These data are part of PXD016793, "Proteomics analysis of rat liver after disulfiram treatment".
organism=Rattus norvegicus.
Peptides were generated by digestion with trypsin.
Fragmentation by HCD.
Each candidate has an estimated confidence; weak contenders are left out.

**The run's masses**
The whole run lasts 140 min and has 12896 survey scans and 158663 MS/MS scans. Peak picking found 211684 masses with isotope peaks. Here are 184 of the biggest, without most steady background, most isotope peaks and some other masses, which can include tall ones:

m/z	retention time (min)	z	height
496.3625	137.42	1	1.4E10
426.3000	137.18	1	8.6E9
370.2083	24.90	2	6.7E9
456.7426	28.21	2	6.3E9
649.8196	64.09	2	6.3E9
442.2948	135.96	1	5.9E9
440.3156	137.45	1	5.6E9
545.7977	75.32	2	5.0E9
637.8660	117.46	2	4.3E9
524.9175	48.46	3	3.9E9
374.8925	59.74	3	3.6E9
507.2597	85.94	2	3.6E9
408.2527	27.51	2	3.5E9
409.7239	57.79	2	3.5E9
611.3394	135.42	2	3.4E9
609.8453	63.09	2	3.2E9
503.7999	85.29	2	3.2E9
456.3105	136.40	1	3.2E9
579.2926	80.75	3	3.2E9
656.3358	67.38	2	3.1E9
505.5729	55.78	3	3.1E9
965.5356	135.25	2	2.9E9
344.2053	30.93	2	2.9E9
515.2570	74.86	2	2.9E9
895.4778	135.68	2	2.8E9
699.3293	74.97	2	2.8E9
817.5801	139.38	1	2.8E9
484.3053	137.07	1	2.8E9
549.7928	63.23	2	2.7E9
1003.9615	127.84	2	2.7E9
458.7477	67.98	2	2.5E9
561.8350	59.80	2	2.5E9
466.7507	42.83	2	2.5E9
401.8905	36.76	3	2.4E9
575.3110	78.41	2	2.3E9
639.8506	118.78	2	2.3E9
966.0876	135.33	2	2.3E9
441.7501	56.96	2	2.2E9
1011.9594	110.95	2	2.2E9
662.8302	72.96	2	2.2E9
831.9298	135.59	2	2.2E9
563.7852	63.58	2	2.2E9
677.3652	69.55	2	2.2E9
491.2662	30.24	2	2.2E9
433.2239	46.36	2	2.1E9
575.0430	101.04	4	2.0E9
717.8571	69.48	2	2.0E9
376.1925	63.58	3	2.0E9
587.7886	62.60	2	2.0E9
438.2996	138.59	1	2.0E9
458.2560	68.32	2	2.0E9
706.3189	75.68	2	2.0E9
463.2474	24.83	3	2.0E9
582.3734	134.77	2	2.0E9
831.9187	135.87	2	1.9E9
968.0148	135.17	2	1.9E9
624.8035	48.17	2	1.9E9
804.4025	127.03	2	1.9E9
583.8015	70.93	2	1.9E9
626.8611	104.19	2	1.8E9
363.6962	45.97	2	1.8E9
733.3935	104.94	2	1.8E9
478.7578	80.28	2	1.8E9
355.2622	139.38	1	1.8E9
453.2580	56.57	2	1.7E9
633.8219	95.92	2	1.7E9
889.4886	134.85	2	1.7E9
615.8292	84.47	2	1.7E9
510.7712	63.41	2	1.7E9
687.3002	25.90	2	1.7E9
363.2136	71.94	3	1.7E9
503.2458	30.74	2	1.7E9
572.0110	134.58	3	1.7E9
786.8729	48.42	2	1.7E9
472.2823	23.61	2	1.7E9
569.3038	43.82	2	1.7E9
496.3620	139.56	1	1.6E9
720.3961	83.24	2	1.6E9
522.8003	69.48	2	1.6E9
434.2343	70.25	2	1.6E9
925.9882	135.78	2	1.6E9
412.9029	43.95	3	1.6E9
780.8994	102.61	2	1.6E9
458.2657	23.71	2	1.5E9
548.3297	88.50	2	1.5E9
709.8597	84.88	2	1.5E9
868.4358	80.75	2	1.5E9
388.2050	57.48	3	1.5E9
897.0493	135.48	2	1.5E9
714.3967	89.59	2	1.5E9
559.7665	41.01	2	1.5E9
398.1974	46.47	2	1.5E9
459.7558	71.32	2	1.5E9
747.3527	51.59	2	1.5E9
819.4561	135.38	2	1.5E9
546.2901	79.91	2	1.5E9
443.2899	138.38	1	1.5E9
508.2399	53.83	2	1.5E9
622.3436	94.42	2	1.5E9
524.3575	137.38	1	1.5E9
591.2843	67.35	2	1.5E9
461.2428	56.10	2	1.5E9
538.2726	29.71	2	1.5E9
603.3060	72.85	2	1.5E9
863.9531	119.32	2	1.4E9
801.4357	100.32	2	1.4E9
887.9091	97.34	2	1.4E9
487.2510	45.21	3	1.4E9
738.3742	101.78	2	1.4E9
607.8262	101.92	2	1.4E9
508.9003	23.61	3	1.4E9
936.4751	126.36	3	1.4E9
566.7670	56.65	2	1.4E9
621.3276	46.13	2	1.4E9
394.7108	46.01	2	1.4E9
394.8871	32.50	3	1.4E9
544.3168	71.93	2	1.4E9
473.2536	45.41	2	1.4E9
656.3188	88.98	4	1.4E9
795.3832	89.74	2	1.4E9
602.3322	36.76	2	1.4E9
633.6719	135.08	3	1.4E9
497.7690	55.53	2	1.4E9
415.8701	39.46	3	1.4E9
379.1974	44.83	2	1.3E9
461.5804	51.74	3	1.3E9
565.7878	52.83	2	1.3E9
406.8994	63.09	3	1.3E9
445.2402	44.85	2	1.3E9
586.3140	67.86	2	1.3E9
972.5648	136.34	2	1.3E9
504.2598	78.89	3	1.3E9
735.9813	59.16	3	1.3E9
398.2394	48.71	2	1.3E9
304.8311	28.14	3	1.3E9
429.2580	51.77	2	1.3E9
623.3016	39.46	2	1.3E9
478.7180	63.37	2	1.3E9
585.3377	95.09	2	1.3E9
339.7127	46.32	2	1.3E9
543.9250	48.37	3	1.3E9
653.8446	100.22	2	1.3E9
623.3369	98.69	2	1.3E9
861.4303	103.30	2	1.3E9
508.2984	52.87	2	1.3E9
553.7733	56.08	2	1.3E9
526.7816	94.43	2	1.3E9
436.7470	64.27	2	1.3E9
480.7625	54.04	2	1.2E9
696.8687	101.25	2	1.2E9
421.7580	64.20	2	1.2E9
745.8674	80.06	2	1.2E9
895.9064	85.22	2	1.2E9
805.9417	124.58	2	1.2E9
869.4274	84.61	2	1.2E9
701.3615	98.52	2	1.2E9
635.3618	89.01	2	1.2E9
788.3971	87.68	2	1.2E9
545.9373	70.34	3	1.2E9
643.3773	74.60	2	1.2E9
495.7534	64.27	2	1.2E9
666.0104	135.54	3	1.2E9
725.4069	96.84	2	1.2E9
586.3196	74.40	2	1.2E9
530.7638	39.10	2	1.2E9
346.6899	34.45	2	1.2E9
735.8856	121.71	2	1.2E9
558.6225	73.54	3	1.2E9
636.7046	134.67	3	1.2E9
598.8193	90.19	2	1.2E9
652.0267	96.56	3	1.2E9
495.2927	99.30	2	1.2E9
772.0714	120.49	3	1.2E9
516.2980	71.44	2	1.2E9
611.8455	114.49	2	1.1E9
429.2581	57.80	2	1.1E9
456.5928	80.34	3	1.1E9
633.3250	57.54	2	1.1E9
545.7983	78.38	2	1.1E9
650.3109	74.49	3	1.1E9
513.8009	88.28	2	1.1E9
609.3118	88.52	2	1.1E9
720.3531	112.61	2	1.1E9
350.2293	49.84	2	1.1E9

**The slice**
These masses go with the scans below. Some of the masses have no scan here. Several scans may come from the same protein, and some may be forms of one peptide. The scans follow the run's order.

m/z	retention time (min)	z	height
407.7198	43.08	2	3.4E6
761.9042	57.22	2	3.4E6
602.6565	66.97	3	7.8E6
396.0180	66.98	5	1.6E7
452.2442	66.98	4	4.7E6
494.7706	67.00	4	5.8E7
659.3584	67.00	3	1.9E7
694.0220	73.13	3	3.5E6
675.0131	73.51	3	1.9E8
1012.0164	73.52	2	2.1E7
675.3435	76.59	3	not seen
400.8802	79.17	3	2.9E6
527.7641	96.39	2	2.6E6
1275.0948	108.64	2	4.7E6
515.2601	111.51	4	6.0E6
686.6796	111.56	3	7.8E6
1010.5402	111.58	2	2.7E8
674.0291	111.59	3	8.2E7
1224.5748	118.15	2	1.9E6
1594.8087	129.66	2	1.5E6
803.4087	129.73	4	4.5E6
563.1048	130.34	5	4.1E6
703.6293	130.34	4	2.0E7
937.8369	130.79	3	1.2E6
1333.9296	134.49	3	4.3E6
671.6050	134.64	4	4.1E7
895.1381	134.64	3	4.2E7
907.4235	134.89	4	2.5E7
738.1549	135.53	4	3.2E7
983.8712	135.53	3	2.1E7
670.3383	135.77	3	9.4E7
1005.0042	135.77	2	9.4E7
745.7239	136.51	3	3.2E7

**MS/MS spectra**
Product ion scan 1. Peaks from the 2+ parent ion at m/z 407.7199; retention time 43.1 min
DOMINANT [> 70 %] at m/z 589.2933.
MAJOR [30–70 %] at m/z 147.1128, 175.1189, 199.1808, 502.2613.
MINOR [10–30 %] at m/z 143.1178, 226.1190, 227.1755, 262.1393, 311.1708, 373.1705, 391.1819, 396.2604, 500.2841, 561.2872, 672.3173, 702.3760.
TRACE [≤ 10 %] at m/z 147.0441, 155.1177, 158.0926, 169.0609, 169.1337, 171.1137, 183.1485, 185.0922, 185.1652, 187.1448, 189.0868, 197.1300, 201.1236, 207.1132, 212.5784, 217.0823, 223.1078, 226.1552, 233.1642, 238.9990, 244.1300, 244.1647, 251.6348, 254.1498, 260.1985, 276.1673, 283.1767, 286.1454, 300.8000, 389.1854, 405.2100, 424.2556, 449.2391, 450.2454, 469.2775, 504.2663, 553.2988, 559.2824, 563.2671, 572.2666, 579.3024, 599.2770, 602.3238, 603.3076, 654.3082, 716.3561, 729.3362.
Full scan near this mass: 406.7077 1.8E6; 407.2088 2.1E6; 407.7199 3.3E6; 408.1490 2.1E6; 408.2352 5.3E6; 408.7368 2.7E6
Labelled peaks: 147.11 [y1 +K]; 262.14 [y2 +D]; 391.18 [y3 +E]; 504.27 [y4 +I]; 561.29 [y5 +G]; 171.11 [b2 +GI]; 254.15 [b3 +T(-18.01)]; 311.17 [b4 +G]; 424.26 [b5 +I]; 553.30 [b6 +E]; 244.13 [y2-18]; 373.17 [y3-18]; 143.12 [a2]; 226.16 [a3]; 283.18 [a4]; 396.26 [a5]
Proposed sequence: GIT(-18.01)GIEDK
Match confidence: high, 90%
From: Transketolase (Tkt, P50137)

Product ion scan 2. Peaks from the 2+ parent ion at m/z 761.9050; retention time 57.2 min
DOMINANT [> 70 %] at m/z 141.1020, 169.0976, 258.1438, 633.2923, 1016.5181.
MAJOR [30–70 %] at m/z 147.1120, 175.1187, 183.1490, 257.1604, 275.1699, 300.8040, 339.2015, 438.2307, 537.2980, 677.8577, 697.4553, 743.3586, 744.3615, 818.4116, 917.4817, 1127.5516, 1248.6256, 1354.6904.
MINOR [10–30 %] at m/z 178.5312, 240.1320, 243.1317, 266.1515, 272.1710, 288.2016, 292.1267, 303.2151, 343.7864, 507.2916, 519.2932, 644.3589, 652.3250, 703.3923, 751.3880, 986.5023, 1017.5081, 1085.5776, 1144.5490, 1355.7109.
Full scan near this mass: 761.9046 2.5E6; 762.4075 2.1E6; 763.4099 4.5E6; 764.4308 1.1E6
Labelled peaks: 147.11 [y1 +K]; 275.17 [y2 +Q]; 438.23 [y3 +Y]; 537.30 [y4 +V]; 652.33 [y5 +D]; 751.39 [y6 +V]; 1016.52 [y8 +HQ]; 1354.69 [y11 +PLQ]; 677.86 [y11^2]; 169.10 [b2 +PA]; 266.15 [b3 +P]; 507.29 [b5 +LQ]; 644.36 [b6 +H]; 986.50 [b9 +QVD]; 1085.58 [b10 +V]; 1248.63 [b11 +Y]; 257.16 [y2-18]; 258.14 [y2-17]; 519.29 [y4-18]; 1127.55 [y9-17]; 141.10 [a2]; 292.13 [internal YQ]; 339.20 [internal PLQ]
Proposed sequence: PAPLQHQVDVYQK
Match confidence: very high, 99%
From: Transketolase (Tkt, P50137)

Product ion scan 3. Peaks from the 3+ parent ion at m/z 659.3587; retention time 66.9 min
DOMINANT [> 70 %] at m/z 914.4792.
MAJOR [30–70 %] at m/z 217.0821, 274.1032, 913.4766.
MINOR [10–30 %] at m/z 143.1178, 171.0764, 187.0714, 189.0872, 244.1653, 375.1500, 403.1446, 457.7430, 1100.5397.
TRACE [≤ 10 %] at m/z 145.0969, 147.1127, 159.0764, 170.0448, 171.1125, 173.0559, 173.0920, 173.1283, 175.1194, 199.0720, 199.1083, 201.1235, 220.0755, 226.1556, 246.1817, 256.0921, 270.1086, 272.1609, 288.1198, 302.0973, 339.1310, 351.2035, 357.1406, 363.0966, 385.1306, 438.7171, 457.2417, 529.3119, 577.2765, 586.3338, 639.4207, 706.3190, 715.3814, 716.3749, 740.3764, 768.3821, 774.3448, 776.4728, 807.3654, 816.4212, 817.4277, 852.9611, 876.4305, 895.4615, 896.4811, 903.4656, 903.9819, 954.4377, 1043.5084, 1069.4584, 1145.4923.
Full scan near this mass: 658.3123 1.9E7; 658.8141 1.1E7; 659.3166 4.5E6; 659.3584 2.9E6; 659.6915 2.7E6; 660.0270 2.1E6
Labelled peaks: 147.11 [y1 +K]; 244.17 [y2 +P]; 639.42 [y6]; 776.47 [y7 +H]; 852.96 [y15^2]; 903.47 [y16^2 +T]; 171.11 [b2 +GI]; 272.16 [b3 +T]; 226.16 [y2-18]; 143.12 [a2]
Proposed sequence: GITGIEDKEAWHGKPLPK
Match confidence: high, 90%
From: Transketolase (Tkt, P50137)
Likely interfering peptide: TDGEPTEGPWVK, 2+, precursor 658.32. Ions: 217.08 [b2]; 246.18 [y2]; 274.10 [b3]; 403.14 [b4]; 529.31 [y4]; 586.33 [y5]; 715.38 [y6]; 816.42 [y7]; 913.48 [y8]

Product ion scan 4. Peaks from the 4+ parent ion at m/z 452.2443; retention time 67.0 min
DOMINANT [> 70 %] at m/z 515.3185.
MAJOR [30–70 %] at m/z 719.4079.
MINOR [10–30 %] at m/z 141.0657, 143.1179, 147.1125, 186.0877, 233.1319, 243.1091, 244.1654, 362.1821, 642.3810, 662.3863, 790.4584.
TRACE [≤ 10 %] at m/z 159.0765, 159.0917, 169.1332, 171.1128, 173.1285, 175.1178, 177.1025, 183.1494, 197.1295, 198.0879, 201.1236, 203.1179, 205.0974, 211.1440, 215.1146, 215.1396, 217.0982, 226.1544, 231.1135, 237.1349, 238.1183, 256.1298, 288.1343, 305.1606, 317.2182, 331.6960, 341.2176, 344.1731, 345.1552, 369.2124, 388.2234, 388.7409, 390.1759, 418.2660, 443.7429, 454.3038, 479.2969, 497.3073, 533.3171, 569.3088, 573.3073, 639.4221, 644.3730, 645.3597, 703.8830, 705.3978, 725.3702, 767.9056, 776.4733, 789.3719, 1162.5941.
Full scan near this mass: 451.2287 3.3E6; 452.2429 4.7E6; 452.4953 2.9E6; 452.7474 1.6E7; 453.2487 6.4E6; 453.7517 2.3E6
Against scan 3, this peptide measures about 170.11 Da lighter. The two peak together, so the shorter may have broken off the longer in the ion source. Shared peaks include that scan's y1, y2, y6 and y7. Moved by the same mass, divided by the ion's charge: scan 3's y15^2 to 767.91 (y13^2 here).
Labelled peaks: 147.11 [y1 +K]; 244.17 [y2 +P]; 454.30 [y4 +PL]; 639.42 [y6 +GK]; 776.47 [y7 +H]; 388.74 [y7^2]; 388.22 [y10^3 +EAW]; 767.91 [y13^2 +EDK]; 159.08 [b2 +TG]; 725.37 [b13^2]; 226.15 [y2-18]; 573.31 [y10-17^2]; 141.07 [b2-18]; 159.09 [Imm-W]
Proposed sequence: TGIEDKEAWHGKPLPK
Match confidence: very high, 99%
From: Transketolase (Tkt, P50137)

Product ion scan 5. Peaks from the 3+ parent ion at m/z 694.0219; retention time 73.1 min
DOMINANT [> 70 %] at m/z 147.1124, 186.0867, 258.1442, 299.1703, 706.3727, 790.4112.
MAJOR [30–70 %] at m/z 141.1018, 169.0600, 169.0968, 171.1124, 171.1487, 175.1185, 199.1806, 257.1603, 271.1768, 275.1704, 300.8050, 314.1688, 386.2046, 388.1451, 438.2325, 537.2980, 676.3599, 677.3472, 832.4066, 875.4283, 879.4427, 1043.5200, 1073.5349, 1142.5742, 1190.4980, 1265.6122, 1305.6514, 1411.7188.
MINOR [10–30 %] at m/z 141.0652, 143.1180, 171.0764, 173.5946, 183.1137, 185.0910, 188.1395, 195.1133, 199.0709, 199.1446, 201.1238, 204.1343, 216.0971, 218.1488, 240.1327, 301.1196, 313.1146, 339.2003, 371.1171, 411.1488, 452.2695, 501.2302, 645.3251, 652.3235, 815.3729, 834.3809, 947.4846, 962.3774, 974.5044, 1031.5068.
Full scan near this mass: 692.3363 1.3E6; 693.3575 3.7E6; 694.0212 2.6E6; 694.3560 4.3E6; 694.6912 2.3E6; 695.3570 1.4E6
Against scan 2, the neutral mass is about 557.25 Da heavier. Shared peaks include scan 2's y1, y2, y3, y4 and y5.
Labelled peaks: 147.11 [y1 +K]; 275.17 [y2 +Q]; 438.23 [y3 +Y]; 537.30 [y4 +V]; 652.32 [y5 +D]; 1073.53 [y8 +H(+57.02)QV]; 1411.72 [y11 +PLQ]; 706.37 [y11^2]; 790.41 [y13^2 +PA]; 171.11 [b2 +LG]; 299.17 [b3 +Q]; 386.20 [b4 +S]; 501.23 [b5 +D]; 879.44 [b9]; 257.16 [y2-18]; 258.14 [y2-17]; 143.12 [a2]; 271.18 [a3]; 314.17 [internal VDV]; 339.20 [internal PLQ]; 388.15 [internal GQSD]
Proposed sequence: LGQSDPAPLQH(+57.02)QVDVYQK
Match confidence: moderate, 75%
From: Transketolase (Tkt, P50137), if the peptide is right

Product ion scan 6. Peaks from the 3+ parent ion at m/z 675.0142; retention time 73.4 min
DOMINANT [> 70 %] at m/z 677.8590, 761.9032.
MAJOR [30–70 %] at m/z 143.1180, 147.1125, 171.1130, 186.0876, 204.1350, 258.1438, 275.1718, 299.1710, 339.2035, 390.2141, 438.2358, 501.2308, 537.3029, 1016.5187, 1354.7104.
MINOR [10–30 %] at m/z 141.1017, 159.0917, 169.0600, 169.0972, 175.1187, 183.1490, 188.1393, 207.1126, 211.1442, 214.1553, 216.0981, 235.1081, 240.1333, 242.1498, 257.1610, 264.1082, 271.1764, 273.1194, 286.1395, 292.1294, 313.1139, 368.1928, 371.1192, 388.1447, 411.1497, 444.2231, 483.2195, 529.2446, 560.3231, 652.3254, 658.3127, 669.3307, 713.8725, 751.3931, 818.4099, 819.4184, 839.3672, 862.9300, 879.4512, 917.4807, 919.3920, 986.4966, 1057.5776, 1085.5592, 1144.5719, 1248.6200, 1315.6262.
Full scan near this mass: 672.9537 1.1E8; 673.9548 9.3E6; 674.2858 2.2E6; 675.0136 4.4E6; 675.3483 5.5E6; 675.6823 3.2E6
Relative to scan 2, the neutral mass is about 500.23 Da heavier. The peaks in common include scan 2's y2, y3, y4, y5, y6, y8, y11 and y11^2. Moved by the same mass: scan 2's b6 to 1144.57 (b11 here).
Labelled peaks: 147.11 [y1 +K]; 275.17 [y2 +Q]; 438.24 [y3 +Y]; 537.30 [y4 +V]; 652.33 [y5 +D]; 751.39 [y6 +V]; 1016.52 [y8 +HQ]; 1354.71 [y11 +PLQ]; 677.86 [y11^2]; 761.90 [y13^2 +PA]; 819.42 [y14^2 +D]; 862.93 [y15^2 +S]; 171.11 [b2 +LG]; 299.17 [b3 +Q]; 501.23 [b5 +SD]; 879.45 [b9]; 1144.57 [b11 +QH]; 257.16 [y2-18]; 258.14 [y2-17]; 368.19 [b4-18]; 483.22 [b5-18]; 143.12 [a2]; 271.18 [a3]; 141.10 [internal PA-28]; 169.10 [internal PA]; 183.15 [internal PL-28]; 186.09 [internal GQ]; 211.14 [internal PL]; 214.16 [internal LQ-28]; 216.10 [internal QS]; 242.15 [internal LQ]; 273.12 [internal GQS]; 292.13 [internal YQ]; 339.20 [internal PLQ]; 388.14 [internal GQSD]
Proposed sequence: LGQSDPAPLQHQVDVYQK
Match confidence: very high, 99%
From: Transketolase (Tkt, P50137)

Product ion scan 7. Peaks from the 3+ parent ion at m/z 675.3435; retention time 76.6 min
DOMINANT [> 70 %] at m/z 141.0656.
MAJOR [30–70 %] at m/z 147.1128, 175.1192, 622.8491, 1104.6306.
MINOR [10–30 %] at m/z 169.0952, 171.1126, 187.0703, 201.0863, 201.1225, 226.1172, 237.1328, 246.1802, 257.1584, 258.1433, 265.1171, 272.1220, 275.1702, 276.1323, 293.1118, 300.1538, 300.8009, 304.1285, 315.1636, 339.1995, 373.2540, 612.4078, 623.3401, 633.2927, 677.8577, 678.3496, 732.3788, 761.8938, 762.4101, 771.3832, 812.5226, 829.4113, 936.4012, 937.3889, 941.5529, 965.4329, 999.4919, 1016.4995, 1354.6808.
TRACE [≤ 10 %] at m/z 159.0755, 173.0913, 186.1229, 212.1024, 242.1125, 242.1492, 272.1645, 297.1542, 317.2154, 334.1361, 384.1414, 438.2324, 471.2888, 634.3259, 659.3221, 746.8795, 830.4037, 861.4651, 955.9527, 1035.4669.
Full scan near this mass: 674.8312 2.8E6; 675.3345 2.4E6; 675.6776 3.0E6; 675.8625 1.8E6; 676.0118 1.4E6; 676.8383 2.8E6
Relative to scan 6, this peptide measures about 0.99 Da heavier. Shared peaks include scan 6's b2, y1, y2, y3, y8, y11^2 and y13^2. Shifted by that mass: that scan's b3 to 300.15.
Labelled peaks: 147.11 [y1 +K]; 275.17 [y2 +Q]; 438.23 [y3 +Y]; 1016.50 [y8]; 677.86 [y11^2 +PLQ]; 761.89 [y13^2 +PA]; 955.95 [y17^2]; 171.11 [b2 +LG]; 300.15 [b3 +Q(+0.98)]; 257.16 [y2-18]; 258.14 [y2-17]; 634.33 [y5-18]; 999.49 [y8-17]; 1354.68 [b13-18]; 272.16 [a3]
Proposed sequence: LGQ(+0.98)SDPAPLQHQVDVYQK
Match confidence: high, 95%
From: Transketolase (Tkt, P50137)

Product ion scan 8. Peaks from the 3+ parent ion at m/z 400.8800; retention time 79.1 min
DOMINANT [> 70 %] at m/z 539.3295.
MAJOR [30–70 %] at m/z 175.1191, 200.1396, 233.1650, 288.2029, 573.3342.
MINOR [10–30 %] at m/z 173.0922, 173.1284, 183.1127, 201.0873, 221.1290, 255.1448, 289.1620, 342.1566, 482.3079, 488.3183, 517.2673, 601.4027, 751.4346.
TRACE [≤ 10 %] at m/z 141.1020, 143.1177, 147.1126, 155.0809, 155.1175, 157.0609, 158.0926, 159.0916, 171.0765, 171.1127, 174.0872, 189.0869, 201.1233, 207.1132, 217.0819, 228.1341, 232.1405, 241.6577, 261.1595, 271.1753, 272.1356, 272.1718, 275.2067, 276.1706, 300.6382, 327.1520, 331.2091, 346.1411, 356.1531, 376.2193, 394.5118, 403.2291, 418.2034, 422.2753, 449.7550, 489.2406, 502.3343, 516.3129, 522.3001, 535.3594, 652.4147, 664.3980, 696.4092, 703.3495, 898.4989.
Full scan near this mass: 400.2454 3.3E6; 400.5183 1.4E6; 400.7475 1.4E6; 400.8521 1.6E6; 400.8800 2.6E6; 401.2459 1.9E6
Labelled peaks: 147.11 [y1 +K]; 275.21 [y2 +K]; 422.28 [y3 +F]; 535.36 [y4 +L]; 664.40 [y5 +E]; 751.43 [y6 +S]; 376.22 [y6^2]; 898.50 [y7 +F]; 449.76 [y7^2]; 174.09 [a2]
Proposed sequence: NSTFSELFKK
Match confidence: high, 90%
From: Transketolase (Tkt, P50137)

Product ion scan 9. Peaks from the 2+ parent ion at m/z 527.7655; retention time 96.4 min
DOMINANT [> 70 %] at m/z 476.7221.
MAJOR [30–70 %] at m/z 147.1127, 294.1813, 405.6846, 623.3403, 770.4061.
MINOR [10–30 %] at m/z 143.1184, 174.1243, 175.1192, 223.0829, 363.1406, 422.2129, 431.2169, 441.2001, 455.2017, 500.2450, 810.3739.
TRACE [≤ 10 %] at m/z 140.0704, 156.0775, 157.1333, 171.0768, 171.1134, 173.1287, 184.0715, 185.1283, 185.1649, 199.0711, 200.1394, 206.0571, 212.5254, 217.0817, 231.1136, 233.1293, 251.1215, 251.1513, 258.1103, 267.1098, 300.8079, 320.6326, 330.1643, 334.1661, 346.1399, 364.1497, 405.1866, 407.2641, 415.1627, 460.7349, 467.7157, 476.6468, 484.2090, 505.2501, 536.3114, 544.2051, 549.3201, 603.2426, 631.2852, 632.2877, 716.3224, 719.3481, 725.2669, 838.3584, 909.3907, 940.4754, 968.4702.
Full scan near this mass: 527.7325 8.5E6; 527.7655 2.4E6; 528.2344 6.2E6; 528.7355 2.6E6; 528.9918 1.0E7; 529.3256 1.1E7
Labelled peaks: 147.11 [y1 +K]; 294.18 [y2 +F]; 407.26 [y3 +L]; 536.31 [y4 +E]; 623.34 [y5 +S]; 770.41 [y6 +F]; 940.48 [y8 +S(-18.01)T]; 184.07 [b2 +NS(-18.01)]; 267.11 [b3-18]; 415.16 [b4-17]; 156.08 [a2]; 330.16 [internal SEL]; 346.14 [internal FSE-18]; 364.15 [internal FSE]
Proposed sequence: NS(-18.01)TFSELFK
Match confidence: low, 55%
Other candidates: NST(-18.01)FSELFK, very low, 35%
From: Transketolase (Tkt, P50137)

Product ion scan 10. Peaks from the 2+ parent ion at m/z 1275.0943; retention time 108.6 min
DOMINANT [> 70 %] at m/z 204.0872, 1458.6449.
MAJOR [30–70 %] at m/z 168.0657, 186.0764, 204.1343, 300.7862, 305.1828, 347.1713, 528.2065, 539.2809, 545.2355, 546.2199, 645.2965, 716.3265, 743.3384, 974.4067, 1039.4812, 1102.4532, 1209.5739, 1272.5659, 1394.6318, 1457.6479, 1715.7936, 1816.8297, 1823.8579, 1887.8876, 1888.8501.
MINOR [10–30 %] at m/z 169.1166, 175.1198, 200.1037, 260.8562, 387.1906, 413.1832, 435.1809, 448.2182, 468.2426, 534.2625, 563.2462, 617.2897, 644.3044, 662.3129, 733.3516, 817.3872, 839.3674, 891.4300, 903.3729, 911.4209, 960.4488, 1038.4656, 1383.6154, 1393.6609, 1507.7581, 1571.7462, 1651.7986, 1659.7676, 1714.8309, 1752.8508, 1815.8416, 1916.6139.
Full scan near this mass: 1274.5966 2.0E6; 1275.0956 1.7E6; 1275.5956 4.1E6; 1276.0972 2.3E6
Labelled peaks: 204.13 [y2 +GK]; 305.18 [y3 +T]; 468.24 [y4 +Y]; 539.28 [y5 +A]; 743.34 [y7 +GM(+15.99)]; 903.37 [y8 +C(+57.02)]; 974.41 [y9 +A]; 1102.45 [y11 +GA]; 1272.57 [y13 +GL]; 1457.65 [y15 +GQ]; 1815.84 [y19]; 200.10 [b2 +QA]; 347.17 [b3 +F]; 448.22 [b4 +T]; 563.25 [b5 +D]; 662.31 [b6 +V]; 733.35 [b7 +A]; 891.43 [b9 +TG]; 839.37 [y8-64]; 1038.47 [y11-64]; 1383.62 [y14-17]; 1393.66 [y15-64]; 545.24 [b5-18]; 546.22 [b5-17]; 644.30 [b6-18]; 645.30 [b6-17]; 716.33 [b7-17]; 960.45 [b10-18]; 387.19 [internal TDVA]; 1458.64 [y15+i]; 1816.83 [y19+i]
Proposed sequence: QAFTDVATGSLGQGLGAAC(+57.02)GM(+15.99)AYTGK with an M+1 precursor
Match confidence: moderate, 75%
Other candidates: QAFTDVATGSLGQ(+0.98)GLGAAC(+57.02)GM(+15.99)AYTGK, very low, 10%
From: Transketolase (Tkt, P50137)

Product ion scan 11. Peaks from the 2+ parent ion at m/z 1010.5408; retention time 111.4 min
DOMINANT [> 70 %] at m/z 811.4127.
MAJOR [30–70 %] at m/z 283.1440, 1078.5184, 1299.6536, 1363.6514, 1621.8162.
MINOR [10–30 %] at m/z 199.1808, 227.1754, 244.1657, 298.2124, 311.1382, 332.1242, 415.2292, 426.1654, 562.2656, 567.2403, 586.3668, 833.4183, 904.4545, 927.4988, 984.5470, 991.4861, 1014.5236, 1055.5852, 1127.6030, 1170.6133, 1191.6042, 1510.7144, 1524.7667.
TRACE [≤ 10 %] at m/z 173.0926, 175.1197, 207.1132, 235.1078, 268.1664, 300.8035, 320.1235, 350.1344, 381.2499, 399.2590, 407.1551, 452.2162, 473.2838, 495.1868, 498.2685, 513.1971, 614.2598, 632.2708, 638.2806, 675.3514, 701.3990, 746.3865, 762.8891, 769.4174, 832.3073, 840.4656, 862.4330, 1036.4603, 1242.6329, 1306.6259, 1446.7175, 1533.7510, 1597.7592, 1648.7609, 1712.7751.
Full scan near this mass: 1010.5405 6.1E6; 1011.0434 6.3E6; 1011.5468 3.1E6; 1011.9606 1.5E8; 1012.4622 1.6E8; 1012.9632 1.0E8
Labelled peaks: 175.12 [y1 +R]; 473.28 [y4 +ANI]; 586.37 [y5 +I]; 701.40 [y6 +D]; 984.55 [y9 +PSV]; 1055.59 [y10 +A]; 1170.61 [y11 +D]; 1299.65 [y12 +E]; 1524.77 [y14 +PQ]; 762.89 [y14^2]; 1621.82 [y15 +P]; 811.41 [y15^2]; 227.18 [b2 +IL]; 298.21 [b3 +A]; 399.26 [b4 +T]; 381.25 [b4-18]; 199.18 [a2]; 173.09 [internal AT]; 452.22 [internal PPQE]; 567.24 [internal PPQED]; 638.28 [internal PPQEDA]
Proposed sequence: ILATPPQEDAPSVDIANIR
Match confidence: very high, 99%
From: Transketolase (Tkt, P50137)

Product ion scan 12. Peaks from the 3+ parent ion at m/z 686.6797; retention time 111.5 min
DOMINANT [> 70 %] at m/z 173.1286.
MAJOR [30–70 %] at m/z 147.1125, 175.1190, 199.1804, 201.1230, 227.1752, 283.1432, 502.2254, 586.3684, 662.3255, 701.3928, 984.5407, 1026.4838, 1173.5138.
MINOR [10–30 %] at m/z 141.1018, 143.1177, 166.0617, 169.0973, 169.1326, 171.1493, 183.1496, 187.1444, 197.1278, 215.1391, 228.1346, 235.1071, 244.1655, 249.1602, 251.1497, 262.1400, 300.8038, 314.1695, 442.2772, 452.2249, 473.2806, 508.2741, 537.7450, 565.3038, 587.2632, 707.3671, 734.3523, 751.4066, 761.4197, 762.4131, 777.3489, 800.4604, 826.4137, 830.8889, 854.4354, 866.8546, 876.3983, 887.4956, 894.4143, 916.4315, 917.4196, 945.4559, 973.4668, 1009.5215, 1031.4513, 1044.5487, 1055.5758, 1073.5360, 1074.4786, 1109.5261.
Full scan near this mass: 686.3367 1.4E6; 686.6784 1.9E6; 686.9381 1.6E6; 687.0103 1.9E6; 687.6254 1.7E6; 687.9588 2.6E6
Relative to scan 11, the neutral mass is about 37.95 Da heavier. Shared peaks include scan 11's b2, y1, y4, y5, y6, y9 and y10.
Labelled peaks: 175.12 [y1 +R]; 473.28 [y4 +ANI]; 586.37 [y5 +I]; 701.39 [y6 +D]; 800.46 [y7 +V]; 887.50 [y8 +S]; 984.54 [y9 +P]; 1055.58 [y10 +A]; 916.43 [y17^2]; 227.18 [b2 +IL]; 1074.48 [b10]; 199.18 [a2]
Proposed sequence: ILATPPQEDAPSVDIANIR, carrying a potassium ion in place of a proton (+37.956 Da) at an undetermined site
Match confidence: high, 90%
From: Transketolase (Tkt, P50137)

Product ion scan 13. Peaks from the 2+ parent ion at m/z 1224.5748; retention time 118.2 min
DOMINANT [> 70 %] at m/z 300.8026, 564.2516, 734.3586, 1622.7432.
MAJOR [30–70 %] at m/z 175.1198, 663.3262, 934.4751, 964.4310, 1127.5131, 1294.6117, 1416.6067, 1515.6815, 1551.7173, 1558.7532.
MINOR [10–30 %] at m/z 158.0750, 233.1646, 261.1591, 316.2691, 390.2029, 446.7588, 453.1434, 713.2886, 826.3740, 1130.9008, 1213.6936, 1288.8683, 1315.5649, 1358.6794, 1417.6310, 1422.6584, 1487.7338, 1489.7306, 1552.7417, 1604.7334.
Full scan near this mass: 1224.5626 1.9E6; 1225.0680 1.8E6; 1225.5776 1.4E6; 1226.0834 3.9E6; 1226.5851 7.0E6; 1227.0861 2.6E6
Labelled peaks: 175.12 [y1 +R]; 564.25 [y5]; 663.33 [y6 +V]; 734.36 [y7 +A]; 934.48 [y9 +SI]; 1294.61 [y12 +NM(+15.99)V]; 1422.66 [y13 +Q]; 1551.72 [y14 +E]; 1622.74 [y15 +A]; 261.16 [b2 +FI]; 390.20 [b3 +E]; 713.29 [b5 +C(+57.02)Y]; 826.37 [b6 +I]; 1358.68 [y13-64]; 1558.75 [y15-64]; 1604.73 [y15-18]; 233.16 [a2]; 453.14 [internal EC(+57.02)Y]
Proposed sequence: FIEC(+57.02)YIAEQNM(+15.99)VSIAVGC(+57.02)ATR
Match confidence: very high, 99%
From: Transketolase (Tkt, P50137)

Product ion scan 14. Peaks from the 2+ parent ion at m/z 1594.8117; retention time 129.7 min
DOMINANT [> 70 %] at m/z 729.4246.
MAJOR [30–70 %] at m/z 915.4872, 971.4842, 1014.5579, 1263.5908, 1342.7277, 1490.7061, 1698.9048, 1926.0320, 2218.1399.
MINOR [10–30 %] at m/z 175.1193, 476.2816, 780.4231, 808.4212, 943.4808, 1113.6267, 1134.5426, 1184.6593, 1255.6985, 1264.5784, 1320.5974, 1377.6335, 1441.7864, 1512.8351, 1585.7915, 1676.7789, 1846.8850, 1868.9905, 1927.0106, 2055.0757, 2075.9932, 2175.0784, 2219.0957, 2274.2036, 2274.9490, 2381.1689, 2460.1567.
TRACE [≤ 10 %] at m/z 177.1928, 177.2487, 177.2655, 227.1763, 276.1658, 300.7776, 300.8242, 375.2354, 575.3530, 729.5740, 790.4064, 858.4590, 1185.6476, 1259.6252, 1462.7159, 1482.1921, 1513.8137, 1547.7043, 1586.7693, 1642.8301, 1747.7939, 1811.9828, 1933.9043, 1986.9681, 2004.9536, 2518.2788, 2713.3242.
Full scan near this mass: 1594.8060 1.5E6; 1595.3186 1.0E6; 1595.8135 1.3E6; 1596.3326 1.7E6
Labelled peaks: 175.12 [y1 +R]; 276.17 [y2 +T]; 375.24 [y3 +V]; 476.28 [y4 +T]; 575.35 [y5 +V]; 729.42 [y7 +PG]; 858.46 [y8 +E]; 915.49 [y9 +G]; 1014.56 [y10 +V]; 1113.63 [y11 +V]; 1184.66 [y12 +A]; 1255.70 [y13 +A]; 1342.73 [y14 +S]; 1441.79 [y15 +V]; 1512.84 [y16 +A]; 1698.90 [y18 +GE]; 1811.98 [y19 +I]; 1868.99 [y20 +G]; 1926.03 [y21 +G]; 2055.08 [y22 +E]; 2218.14 [y23 +Y]; 2381.17 [y24 +Y]; 2518.28 [y25 +H]; 1259.63 [y25^2]; 227.18 [b2 +IL]; 808.42 [b7]; 971.48 [b8 +Y]; 1134.54 [b9 +Y]; 1263.59 [b10 +E]; 1320.60 [b11 +G]; 1377.63 [b12 +G]; 1490.71 [b13 +I]; 1676.78 [b15 +GE]; 1747.79 [b16 +A]; 1846.89 [b17 +V]; 1933.90 [b18 +S]; 2004.95 [b19 +A]; 2075.99 [b20 +A]; 2175.08 [b21 +V]; 2460.16 [b24 +VGE]; 2713.32 [b27 +PGV]; 790.41 [b7-18]; 1986.97 [b19-18]; 780.42 [a7]; 943.48 [a8]; 1462.72 [a13]; 1585.79 [precursor-18^2]
Proposed sequence: ILTVEDHYYEGGIGEAVSAAVVGEPGVTVTR
Match confidence: very high, 99%
From: a variant or close relative of Transketolase (Tkt, P50137)

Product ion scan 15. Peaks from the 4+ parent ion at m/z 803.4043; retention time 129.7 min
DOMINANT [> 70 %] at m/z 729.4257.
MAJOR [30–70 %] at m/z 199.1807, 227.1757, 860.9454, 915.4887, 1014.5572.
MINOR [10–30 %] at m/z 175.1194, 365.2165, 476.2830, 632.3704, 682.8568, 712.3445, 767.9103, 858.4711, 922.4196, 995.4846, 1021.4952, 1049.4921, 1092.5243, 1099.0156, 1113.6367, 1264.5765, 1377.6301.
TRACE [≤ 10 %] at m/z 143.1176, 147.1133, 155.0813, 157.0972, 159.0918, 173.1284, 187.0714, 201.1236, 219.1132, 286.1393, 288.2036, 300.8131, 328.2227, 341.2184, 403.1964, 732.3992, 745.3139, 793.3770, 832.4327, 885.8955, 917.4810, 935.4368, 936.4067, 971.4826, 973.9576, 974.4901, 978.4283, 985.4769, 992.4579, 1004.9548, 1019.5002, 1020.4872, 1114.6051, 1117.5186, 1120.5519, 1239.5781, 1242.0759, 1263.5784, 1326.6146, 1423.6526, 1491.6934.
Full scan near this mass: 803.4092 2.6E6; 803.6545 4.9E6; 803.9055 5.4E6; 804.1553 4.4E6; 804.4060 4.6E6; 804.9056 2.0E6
Labelled peaks: no assignments
Proposed sequence: unassigned

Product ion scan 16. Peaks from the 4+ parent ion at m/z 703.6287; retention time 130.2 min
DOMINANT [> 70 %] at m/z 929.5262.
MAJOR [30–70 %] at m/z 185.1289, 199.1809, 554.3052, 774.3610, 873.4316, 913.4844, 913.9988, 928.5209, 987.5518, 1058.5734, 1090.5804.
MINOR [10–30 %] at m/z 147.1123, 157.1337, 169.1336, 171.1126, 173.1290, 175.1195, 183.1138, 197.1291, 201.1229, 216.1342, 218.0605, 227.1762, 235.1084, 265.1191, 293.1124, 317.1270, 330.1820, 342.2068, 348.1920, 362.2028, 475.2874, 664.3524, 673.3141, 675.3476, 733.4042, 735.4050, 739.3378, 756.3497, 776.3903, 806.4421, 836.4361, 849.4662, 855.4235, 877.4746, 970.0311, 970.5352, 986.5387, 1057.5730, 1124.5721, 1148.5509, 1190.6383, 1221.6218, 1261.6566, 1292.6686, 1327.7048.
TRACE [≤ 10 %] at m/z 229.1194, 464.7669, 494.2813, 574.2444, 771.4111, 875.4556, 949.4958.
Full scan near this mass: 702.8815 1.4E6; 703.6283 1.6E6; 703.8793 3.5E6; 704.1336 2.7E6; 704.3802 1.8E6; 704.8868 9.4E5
Labelled peaks: 147.11 [y1 +K]; 735.41 [y6]; 806.44 [y7 +A]; 877.47 [y8 +A]; 1190.64 [y11 +EAL]; 1327.70 [y12 +H]; 664.35 [y12^2]; 771.41 [y14^2 +TL]; 849.47 [y16^2 +GV]; 913.48 [y18^2 +GA]; 970.03 [y19^2 +I]; 216.13 [b2 +SK]; 574.24 [b5 +DDQ]; 673.31 [b6 +V]; 774.36 [b7 +T]; 873.43 [b8 +V]; 756.35 [b7-18]; 855.42 [b8-18]; 970.54 [y19^2+i]
Proposed sequence: SKDDQVTVIGAGVTLHEALAAAEM(+15.99)LKK
Match confidence: very high, 99%
From: Transketolase (Tkt, P50137)

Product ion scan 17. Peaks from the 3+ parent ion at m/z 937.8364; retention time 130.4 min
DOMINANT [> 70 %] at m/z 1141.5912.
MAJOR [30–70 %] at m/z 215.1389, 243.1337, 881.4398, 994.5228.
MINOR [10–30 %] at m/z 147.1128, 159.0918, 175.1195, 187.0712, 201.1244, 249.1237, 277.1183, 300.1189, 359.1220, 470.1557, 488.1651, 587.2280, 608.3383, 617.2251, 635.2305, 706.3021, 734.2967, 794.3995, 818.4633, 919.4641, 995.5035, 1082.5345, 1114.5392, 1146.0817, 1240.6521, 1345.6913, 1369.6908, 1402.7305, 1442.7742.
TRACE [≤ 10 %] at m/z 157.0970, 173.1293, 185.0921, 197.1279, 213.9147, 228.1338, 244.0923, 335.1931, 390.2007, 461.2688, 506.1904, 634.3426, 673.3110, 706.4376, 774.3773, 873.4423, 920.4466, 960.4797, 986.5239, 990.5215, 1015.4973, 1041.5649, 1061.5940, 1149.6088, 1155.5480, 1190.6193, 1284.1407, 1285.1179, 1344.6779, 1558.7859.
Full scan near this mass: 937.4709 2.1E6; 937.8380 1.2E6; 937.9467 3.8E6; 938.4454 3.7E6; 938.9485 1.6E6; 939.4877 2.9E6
The same neutral mass as scan 16, at another charge and at about the same time. Shared peaks include scan 16's b6, b7, b8 and y1.
Labelled peaks: 147.11 [y1 +K]; 1061.59 [y10]; 673.31 [b6]; 774.38 [b7 +T]; 873.44 [b8 +V]; 986.52 [b9 +I]; 994.52 [b20-18^2]
Proposed sequence: SKDDQVTVIGAGVTLHEALAAAEM(+15.99)LKK
Match confidence: low, 60%
From: Transketolase (Tkt, P50137), if the peptide is right

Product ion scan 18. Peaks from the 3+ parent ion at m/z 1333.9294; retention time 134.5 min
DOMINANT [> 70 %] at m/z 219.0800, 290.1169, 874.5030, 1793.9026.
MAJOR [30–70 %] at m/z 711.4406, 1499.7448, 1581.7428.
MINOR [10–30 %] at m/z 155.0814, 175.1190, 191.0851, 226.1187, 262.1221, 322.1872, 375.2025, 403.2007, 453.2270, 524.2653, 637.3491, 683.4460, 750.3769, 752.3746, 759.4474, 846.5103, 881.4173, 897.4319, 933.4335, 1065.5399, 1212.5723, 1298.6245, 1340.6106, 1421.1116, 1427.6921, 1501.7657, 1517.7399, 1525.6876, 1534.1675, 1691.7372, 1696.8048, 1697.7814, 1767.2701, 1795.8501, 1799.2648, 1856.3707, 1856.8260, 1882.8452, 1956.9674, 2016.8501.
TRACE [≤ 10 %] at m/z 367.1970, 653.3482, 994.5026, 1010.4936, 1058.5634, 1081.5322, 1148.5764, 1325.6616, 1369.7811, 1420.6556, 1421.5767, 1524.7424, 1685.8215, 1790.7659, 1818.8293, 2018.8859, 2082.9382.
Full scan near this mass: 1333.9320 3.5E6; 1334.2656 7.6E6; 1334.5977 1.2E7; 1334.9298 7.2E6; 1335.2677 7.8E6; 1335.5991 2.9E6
Labelled peaks: 175.12 [y1 +R]; 322.19 [y2 +F]; 453.23 [y3 +M]; 524.27 [y4 +A]; 637.35 [y5 +L]; 752.37 [y6 +D]; 881.42 [y7 +E]; 994.50 [y8 +L]; 1065.54 [y9 +A]; 1212.57 [y10 +M(+15.99)]; 1581.74 [y14]; 1882.85 [y17 +GED]; 2082.94 [y19 +SI]; 1534.17 [y28^2]; 219.08 [b2 +M(+15.99)A]; 290.12 [b3 +A]; 403.20 [b4 +I]; 933.43 [b9]; 1148.58 [y10-64]; 1517.74 [y14-64]; 1818.83 [y17-64]; 1790.77 [y33-17^2]; 155.08 [b2-64]; 226.12 [b3-64]; 191.09 [a2]; 262.12 [a3]
Proposed sequence: M(+15.99)AAISESNINLC(+57.02)GSHC(+57.02)GVSIGEDGPSQM(+15.99)ALEDLAMFR
Match confidence: very high, 99%
From: Transketolase (Tkt, P50137)

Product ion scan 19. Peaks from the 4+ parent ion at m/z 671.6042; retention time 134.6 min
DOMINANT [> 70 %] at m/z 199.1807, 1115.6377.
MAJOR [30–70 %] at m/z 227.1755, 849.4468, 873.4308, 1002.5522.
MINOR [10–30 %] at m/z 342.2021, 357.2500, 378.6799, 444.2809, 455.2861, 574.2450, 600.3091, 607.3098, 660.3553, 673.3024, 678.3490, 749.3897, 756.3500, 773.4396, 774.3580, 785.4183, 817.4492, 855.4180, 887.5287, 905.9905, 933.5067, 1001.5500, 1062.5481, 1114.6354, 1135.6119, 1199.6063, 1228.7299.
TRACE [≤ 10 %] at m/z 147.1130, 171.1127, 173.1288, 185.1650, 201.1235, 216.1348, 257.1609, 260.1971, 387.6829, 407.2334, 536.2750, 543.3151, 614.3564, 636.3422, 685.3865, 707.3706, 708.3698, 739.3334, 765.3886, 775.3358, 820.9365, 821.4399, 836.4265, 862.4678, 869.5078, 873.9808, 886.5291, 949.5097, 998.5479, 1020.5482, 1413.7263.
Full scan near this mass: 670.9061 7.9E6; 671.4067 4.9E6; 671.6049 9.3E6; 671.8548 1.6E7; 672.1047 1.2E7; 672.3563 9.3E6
Relative to scan 16, this peptide measures about 128.10 Da lighter. Shared peaks include that scan's b2, b5, b7, b8 and y1. Shifted by that mass: scan 16's y6 to 607.31 (y5 here), y7 to 678.35 (y6 here), y8 to 749.39 (y7 here), y11 to 1062.55 (y10 here), y12 to 1199.61 (y11 here).
Labelled peaks: 147.11 [y1 +K]; 260.20 [y2 +L]; 407.23 [y3 +M(+15.99)]; 536.28 [y4 +E]; 607.31 [y5 +A]; 678.35 [y6 +A]; 749.39 [y7 +A]; 862.47 [y8 +L]; 933.51 [y9 +A]; 1062.55 [y10 +E]; 1199.61 [y11 +H]; 600.31 [y11^2]; 1413.73 [y13 +TL]; 707.37 [y13^2]; 785.42 [y15^2 +GV]; 820.94 [y16^2 +A]; 849.45 [y17^2 +G]; 905.99 [y18^2 +I]; 216.13 [b2 +SK]; 574.25 [b5 +DDQ]; 774.36 [b7 +VT]; 387.68 [b7^2]; 873.43 [b8 +V]; 543.32 [y5-64]; 685.39 [y7-64]; 869.51 [y9-64]; 998.55 [y10-64]; 1135.61 [y11-64]; 817.45 [y17-64^2]; 756.35 [b7-18]; 378.68 [b7-18^2]; 855.42 [b8-18]; 821.44 [y16^2+i]
Proposed sequence: SKDDQVTVIGAGVTLHEALAAAEM(+15.99)LK
Match confidence: very high, 99%
From: Transketolase (Tkt, P50137)
Likely interfering peptide: IILDLISESPIK, 2+, precursor 670.91. Ions: 227.18 [b2]; 357.25 [y3]; 444.28 [y4]; 455.29 [b4]; 660.36 [y6]; 773.44 [y7]; 886.53 [y8]; 1001.55 [y9]; 1114.64 [y10]

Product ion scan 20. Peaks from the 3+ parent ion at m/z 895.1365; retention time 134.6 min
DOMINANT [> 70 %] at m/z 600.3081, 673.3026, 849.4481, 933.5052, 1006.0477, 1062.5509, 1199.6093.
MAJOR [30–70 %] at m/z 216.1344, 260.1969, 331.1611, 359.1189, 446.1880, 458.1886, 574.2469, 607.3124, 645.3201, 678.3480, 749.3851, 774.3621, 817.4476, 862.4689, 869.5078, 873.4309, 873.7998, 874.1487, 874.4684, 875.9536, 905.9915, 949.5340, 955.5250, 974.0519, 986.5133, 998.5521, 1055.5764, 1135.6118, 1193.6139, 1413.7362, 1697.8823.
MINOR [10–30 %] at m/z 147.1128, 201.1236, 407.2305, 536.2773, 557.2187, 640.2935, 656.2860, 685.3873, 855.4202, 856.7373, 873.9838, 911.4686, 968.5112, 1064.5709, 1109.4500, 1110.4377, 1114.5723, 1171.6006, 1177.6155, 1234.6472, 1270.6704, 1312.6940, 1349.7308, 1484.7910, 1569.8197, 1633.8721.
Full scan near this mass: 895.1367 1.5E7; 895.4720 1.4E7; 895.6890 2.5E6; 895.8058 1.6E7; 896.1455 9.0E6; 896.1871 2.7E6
The same neutral mass as scan 19, at another charge and at about the same time. The peaks in common include scan 19's y8, y9, y10, y11, y11^2, y13, y17^2 and y18^2.
Labelled peaks: 147.11 [y1 +K]; 260.20 [y2 +L]; 407.23 [y3 +M(+15.99)]; 536.28 [y4 +E]; 607.31 [y5 +A]; 678.35 [y6 +A]; 749.39 [y7 +A]; 862.47 [y8 +L]; 933.51 [y9 +A]; 1062.55 [y10 +E]; 1199.61 [y11 +H]; 600.31 [y11^2]; 1312.69 [y12 +L]; 1413.74 [y13 +T]; 1569.82 [y15 +GV]; 1697.88 [y17 +GA]; 849.45 [y17^2]; 905.99 [y18^2 +I]; 955.53 [y19^2 +V]; 1006.05 [y20^2 +T]; 1055.58 [y21^2 +V]; 1234.65 [y24^2 +DDQ]; 216.13 [b2 +SK]; 331.16 [b3 +D]; 446.19 [b4 +D]; 574.25 [b5 +Q]; 774.36 [b7 +VT]; 873.43 [b8 +V]; 986.51 [b9 +I]; 1114.57 [b11 +GA]; 1171.60 [b12 +G]; 1270.67 [b13 +V]; 1484.79 [b15 +TL]; 875.95 [b17^2 +HE]; 911.47 [b18^2 +A]; 685.39 [y7-64]; 869.51 [y9-64]; 998.55 [y10-64]; 1135.61 [y11-64]; 817.45 [y17-64^2]; 974.05 [y20-64^2]; 557.22 [b5-17]; 656.29 [b6-17]; 855.42 [b8-18]; 968.51 [b9-18]; 873.80 [precursor-64^3]; 201.12 [internal VT]; 359.12 [internal DDQ]; 458.19 [internal DDQV]
Proposed sequence: SKDDQVTVIGAGVTLHEALAAAEM(+15.99)LK
Match confidence: very high, 99%
From: Transketolase (Tkt, P50137)

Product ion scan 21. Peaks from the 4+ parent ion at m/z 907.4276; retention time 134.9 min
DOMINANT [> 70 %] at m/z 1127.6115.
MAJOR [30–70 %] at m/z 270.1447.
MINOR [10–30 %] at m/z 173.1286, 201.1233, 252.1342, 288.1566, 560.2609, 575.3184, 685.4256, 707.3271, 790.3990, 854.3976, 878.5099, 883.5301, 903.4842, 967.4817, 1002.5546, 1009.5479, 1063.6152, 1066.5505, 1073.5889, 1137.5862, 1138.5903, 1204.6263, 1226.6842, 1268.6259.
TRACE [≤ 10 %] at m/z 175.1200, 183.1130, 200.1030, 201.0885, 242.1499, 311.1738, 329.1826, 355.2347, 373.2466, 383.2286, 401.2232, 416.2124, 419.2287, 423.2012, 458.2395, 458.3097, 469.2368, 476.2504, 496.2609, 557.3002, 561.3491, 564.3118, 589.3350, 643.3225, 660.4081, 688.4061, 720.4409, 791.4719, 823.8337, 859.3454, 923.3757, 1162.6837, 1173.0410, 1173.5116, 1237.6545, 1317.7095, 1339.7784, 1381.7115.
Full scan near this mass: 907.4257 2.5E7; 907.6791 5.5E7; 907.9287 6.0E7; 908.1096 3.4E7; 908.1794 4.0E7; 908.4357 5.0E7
Labelled peaks: 175.12 [y1 +R]; 423.20 [y3 +TM(+15.99)]; 560.26 [y4 +H]; 707.33 [y5 +F]; 854.40 [y6 +F]; 967.48 [y7 +L]; 1066.55 [y8 +V]; 1137.59 [y9 +A]; 1268.63 [y10 +M]; 1381.71 [y11 +I]; 1173.04 [y20^2]; 201.12 [b2 +IS]; 288.16 [b3 +S]; 496.26 [y4-64]; 790.40 [y6-64]; 903.48 [y7-64]; 1002.55 [y8-64]; 1073.59 [y9-64]; 1204.63 [y10-64]; 1317.71 [y11-64]; 183.11 [b2-18]; 270.14 [b3-18]; 383.23 [b4-18]; 173.13 [a2]; 200.10 [internal AAG]; 416.21 [internal SSIQ]; 1138.59 [y9+i]
Proposed sequence: ISSIQATTAAGSGHPTSC(+57.02)C(+57.02)SAAEIMAVLFFHTM(+15.99)R
Match confidence: high, 90%
From: Transketolase (Tkt, P50137)
Likely interfering peptide: GISAFLVPM(+15.99)PTPGLTLGK, 2+, precursor 908.01. Ions: 329.18 [b4]; 476.25 [b5]; 589.34 [b6]; 685.43 [y7]; 688.41 [b7]; 883.53 [y9]; 1127.61 [y11]; 1226.68 [y12]

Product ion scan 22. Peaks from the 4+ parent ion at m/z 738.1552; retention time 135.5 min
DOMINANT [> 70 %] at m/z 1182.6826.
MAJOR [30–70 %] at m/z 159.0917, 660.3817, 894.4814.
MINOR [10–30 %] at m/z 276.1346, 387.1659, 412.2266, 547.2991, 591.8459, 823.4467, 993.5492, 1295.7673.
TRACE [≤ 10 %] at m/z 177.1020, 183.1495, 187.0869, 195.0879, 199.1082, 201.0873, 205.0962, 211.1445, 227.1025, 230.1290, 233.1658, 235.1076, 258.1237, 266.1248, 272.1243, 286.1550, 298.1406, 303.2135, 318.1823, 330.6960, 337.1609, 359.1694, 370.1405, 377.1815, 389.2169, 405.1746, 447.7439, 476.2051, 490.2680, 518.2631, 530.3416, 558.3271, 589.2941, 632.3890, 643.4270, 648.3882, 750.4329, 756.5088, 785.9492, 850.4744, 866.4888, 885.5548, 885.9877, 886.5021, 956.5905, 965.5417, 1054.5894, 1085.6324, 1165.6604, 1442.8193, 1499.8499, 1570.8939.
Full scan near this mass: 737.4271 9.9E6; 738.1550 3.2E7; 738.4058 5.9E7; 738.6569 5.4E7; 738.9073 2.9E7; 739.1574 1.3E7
Labelled peaks: 303.21 [y2 +RK]; 530.34 [y4 +NL]; 643.43 [y5 +L]; 756.51 [y6 +L]; 885.55 [y7 +E]; 956.59 [y8 +A]; 1085.63 [y9 +E]; 1182.68 [y10 +P]; 591.85 [y10^2]; 1295.77 [y11 +L]; 648.39 [y11^2]; 1499.85 [y13 +GF]; 750.43 [y13^2]; 1570.89 [y14 +A]; 785.95 [y14^2]; 850.47 [y15^2 +E]; 885.99 [y16^2 +A]; 195.09 [b2 +GH]; 266.12 [b3 +A]; 337.16 [b4 +A]; 547.30 [b6 +PI]; 660.38 [b7 +L]; 330.70 [b7^2]; 823.45 [b8 +Y]; 412.23 [b8^2]; 894.48 [b9 +A]; 447.74 [b9^2]; 993.55 [b10 +V]; 1165.66 [y10-17]; 632.39 [a7]; 866.49 [a9]; 177.10 [internal GF-28]; 183.15 [internal PI-28]; 199.11 [internal PE-28]; 201.09 [internal AE]; 205.10 [internal GF]; 211.14 [internal PI]; 227.10 [internal PE]; 230.13 [internal WA-28]; 235.11 [internal YA]; 258.12 [internal WA]; 272.12 [internal AEA]; 276.13 [internal AGF]; 286.16 [internal VW]; 298.14 [internal PEA]; 318.18 [internal GFL]; 387.17 [internal WAE]; 389.22 [internal AGFL]; 405.17 [internal EAGF]; 558.33 [internal PILYA]; 159.09 [Imm-W]
Proposed sequence: GHAAPILYAVWAEAGFLPEAELLNLRK
Match confidence: very high, 99%
From: Transketolase (Tkt, P50137)

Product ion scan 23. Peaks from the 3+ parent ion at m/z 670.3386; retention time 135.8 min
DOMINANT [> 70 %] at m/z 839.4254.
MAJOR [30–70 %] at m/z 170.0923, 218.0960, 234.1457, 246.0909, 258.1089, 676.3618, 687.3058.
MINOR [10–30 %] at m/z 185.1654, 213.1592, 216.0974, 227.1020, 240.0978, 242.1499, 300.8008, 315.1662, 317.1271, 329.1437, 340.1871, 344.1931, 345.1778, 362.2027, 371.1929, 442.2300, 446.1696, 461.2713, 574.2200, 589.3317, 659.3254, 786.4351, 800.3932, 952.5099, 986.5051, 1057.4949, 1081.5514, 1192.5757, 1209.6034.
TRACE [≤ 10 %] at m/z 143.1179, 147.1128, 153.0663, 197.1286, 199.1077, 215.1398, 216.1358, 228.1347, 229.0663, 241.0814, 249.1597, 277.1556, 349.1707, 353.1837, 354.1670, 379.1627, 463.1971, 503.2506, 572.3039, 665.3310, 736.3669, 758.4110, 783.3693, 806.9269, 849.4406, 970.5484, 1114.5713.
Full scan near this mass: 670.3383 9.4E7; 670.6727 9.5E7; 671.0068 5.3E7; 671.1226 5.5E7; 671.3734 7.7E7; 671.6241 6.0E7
Labelled peaks: 147.11 [y1 +K]; 234.15 [y2 +S]; 362.20 [y3 +Q]; 461.27 [y4 +V]; 589.33 [y5 +Q]; 676.36 [y6 +S]; 839.43 [y7 +Y]; 952.51 [y8 +I]; 1081.55 [y9 +E]; 1209.60 [y10 +Q]; 246.09 [b2 +NM]; 317.13 [b3 +A]; 446.17 [b4 +E]; 687.31 [b6 +QI]; 800.39 [b7 +I]; 1057.49 [b9 +QE]; 216.14 [y2-18]; 344.19 [y3-18]; 345.18 [y3-17]; 572.30 [y5-17]; 1192.58 [y10-17]; 229.07 [b2-17]; 783.37 [b7-17]; 218.10 [a2]; 216.10 [internal SQ]; 228.13 [internal QV]; 240.10 [internal EQ-18]; 242.15 [internal QI]; 249.16 [internal IY-28]; 258.11 [internal EQ]; 277.16 [internal IY]; 315.17 [internal SQV]; 329.14 [internal AEQ]; 353.18 [internal EQI-18]; 371.19 [internal EQI]; 379.16 [internal YSQ]; 442.23 [internal AEQI]
Proposed sequence: NMAEQIIQEIYSQVQSK
Match confidence: very high, 99%
From: Transketolase (Tkt, P50137)
Likely interfering peptide: IVAPELYIAVGISGAIQHLAGMKDSK, 4+, precursor 671.12. Ions: 213.16 [b2]; 349.17 [y3]; 665.33 [y6]; 736.37 [y7]; 786.44 [b7]; 986.51 [y9]; 1114.57 [y10]

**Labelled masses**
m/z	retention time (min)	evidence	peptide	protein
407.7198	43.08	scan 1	GIT(-18.01)GIEDK	Tkt
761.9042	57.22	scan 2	PAPLQHQVDVYQK	Tkt
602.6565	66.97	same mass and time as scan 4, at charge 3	TGIEDKEAWHGKPLPK	Tkt
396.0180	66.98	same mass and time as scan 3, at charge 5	GITGIEDKEAWHGKPLPK	Tkt
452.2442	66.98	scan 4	TGIEDKEAWHGKPLPK	Tkt
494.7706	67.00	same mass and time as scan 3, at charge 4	GITGIEDKEAWHGKPLPK	Tkt
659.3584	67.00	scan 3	GITGIEDKEAWHGKPLPK	Tkt
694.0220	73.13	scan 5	LGQSDPAPLQH(+57.02)QVDVYQK (uncertain)	Tkt, if the peptide is right
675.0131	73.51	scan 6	LGQSDPAPLQHQVDVYQK	Tkt
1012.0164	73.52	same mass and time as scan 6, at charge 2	LGQSDPAPLQHQVDVYQK	Tkt
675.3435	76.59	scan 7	LGQ(+0.98)SDPAPLQHQVDVYQK	Tkt
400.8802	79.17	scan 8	NSTFSELFKK	Tkt
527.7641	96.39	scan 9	NS(-18.01)TFSELFK (site uncertain)	Tkt
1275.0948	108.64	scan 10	QAFTDVATGSLGQGLGAAC(+57.02)GM(+15.99)AYTGK with an M+1 precursor (uncertain)	Tkt
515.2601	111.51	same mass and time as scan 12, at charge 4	ILATPPQEDAPSVDIANIR, carrying a potassium ion in place of a proton (+37.956 Da) at an undetermined site	Tkt
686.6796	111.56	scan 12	ILATPPQEDAPSVDIANIR, carrying a potassium ion in place of a proton (+37.956 Da) at an undetermined site	Tkt
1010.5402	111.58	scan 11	ILATPPQEDAPSVDIANIR	Tkt
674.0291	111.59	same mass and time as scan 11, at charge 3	ILATPPQEDAPSVDIANIR	Tkt
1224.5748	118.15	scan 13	FIEC(+57.02)YIAEQNM(+15.99)VSIAVGC(+57.02)ATR	Tkt
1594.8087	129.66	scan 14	ILTVEDHYYEGGIGEAVSAAVVGEPGVTVTR	a variant or close relative of Tkt
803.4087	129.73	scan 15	no label	-
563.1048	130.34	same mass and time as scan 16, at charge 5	SKDDQVTVIGAGVTLHEALAAAEM(+15.99)LKK	Tkt
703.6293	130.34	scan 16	SKDDQVTVIGAGVTLHEALAAAEM(+15.99)LKK	Tkt
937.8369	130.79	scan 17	SKDDQVTVIGAGVTLHEALAAAEM(+15.99)LKK (uncertain)	Tkt, if the peptide is right
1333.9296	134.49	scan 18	M(+15.99)AAISESNINLC(+57.02)GSHC(+57.02)GVSIGEDGPSQM(+15.99)ALEDLAMFR	Tkt
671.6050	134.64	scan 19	SKDDQVTVIGAGVTLHEALAAAEM(+15.99)LK	Tkt
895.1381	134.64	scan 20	SKDDQVTVIGAGVTLHEALAAAEM(+15.99)LK	Tkt
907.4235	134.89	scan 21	ISSIQATTAAGSGHPTSC(+57.02)C(+57.02)SAAEIMAVLFFHTM(+15.99)R	Tkt
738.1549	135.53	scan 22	GHAAPILYAVWAEAGFLPEAELLNLRK	Tkt
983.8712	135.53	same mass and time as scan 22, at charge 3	GHAAPILYAVWAEAGFLPEAELLNLRK	Tkt
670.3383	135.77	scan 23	NMAEQIIQEIYSQVQSK	Tkt
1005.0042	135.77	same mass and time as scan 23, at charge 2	NMAEQIIQEIYSQVQSK	Tkt
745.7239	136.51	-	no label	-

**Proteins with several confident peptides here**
- Scans 1, 2, 3, 4, 6, 7, 8, 9, 10, 11, 12, 13, 14, 16, 18, 19, 20, 21, 22 and 23: 17 peptides of Transketolase (Tkt, P50137) or of its close relatives. Scans 5 and 17 may belong here too.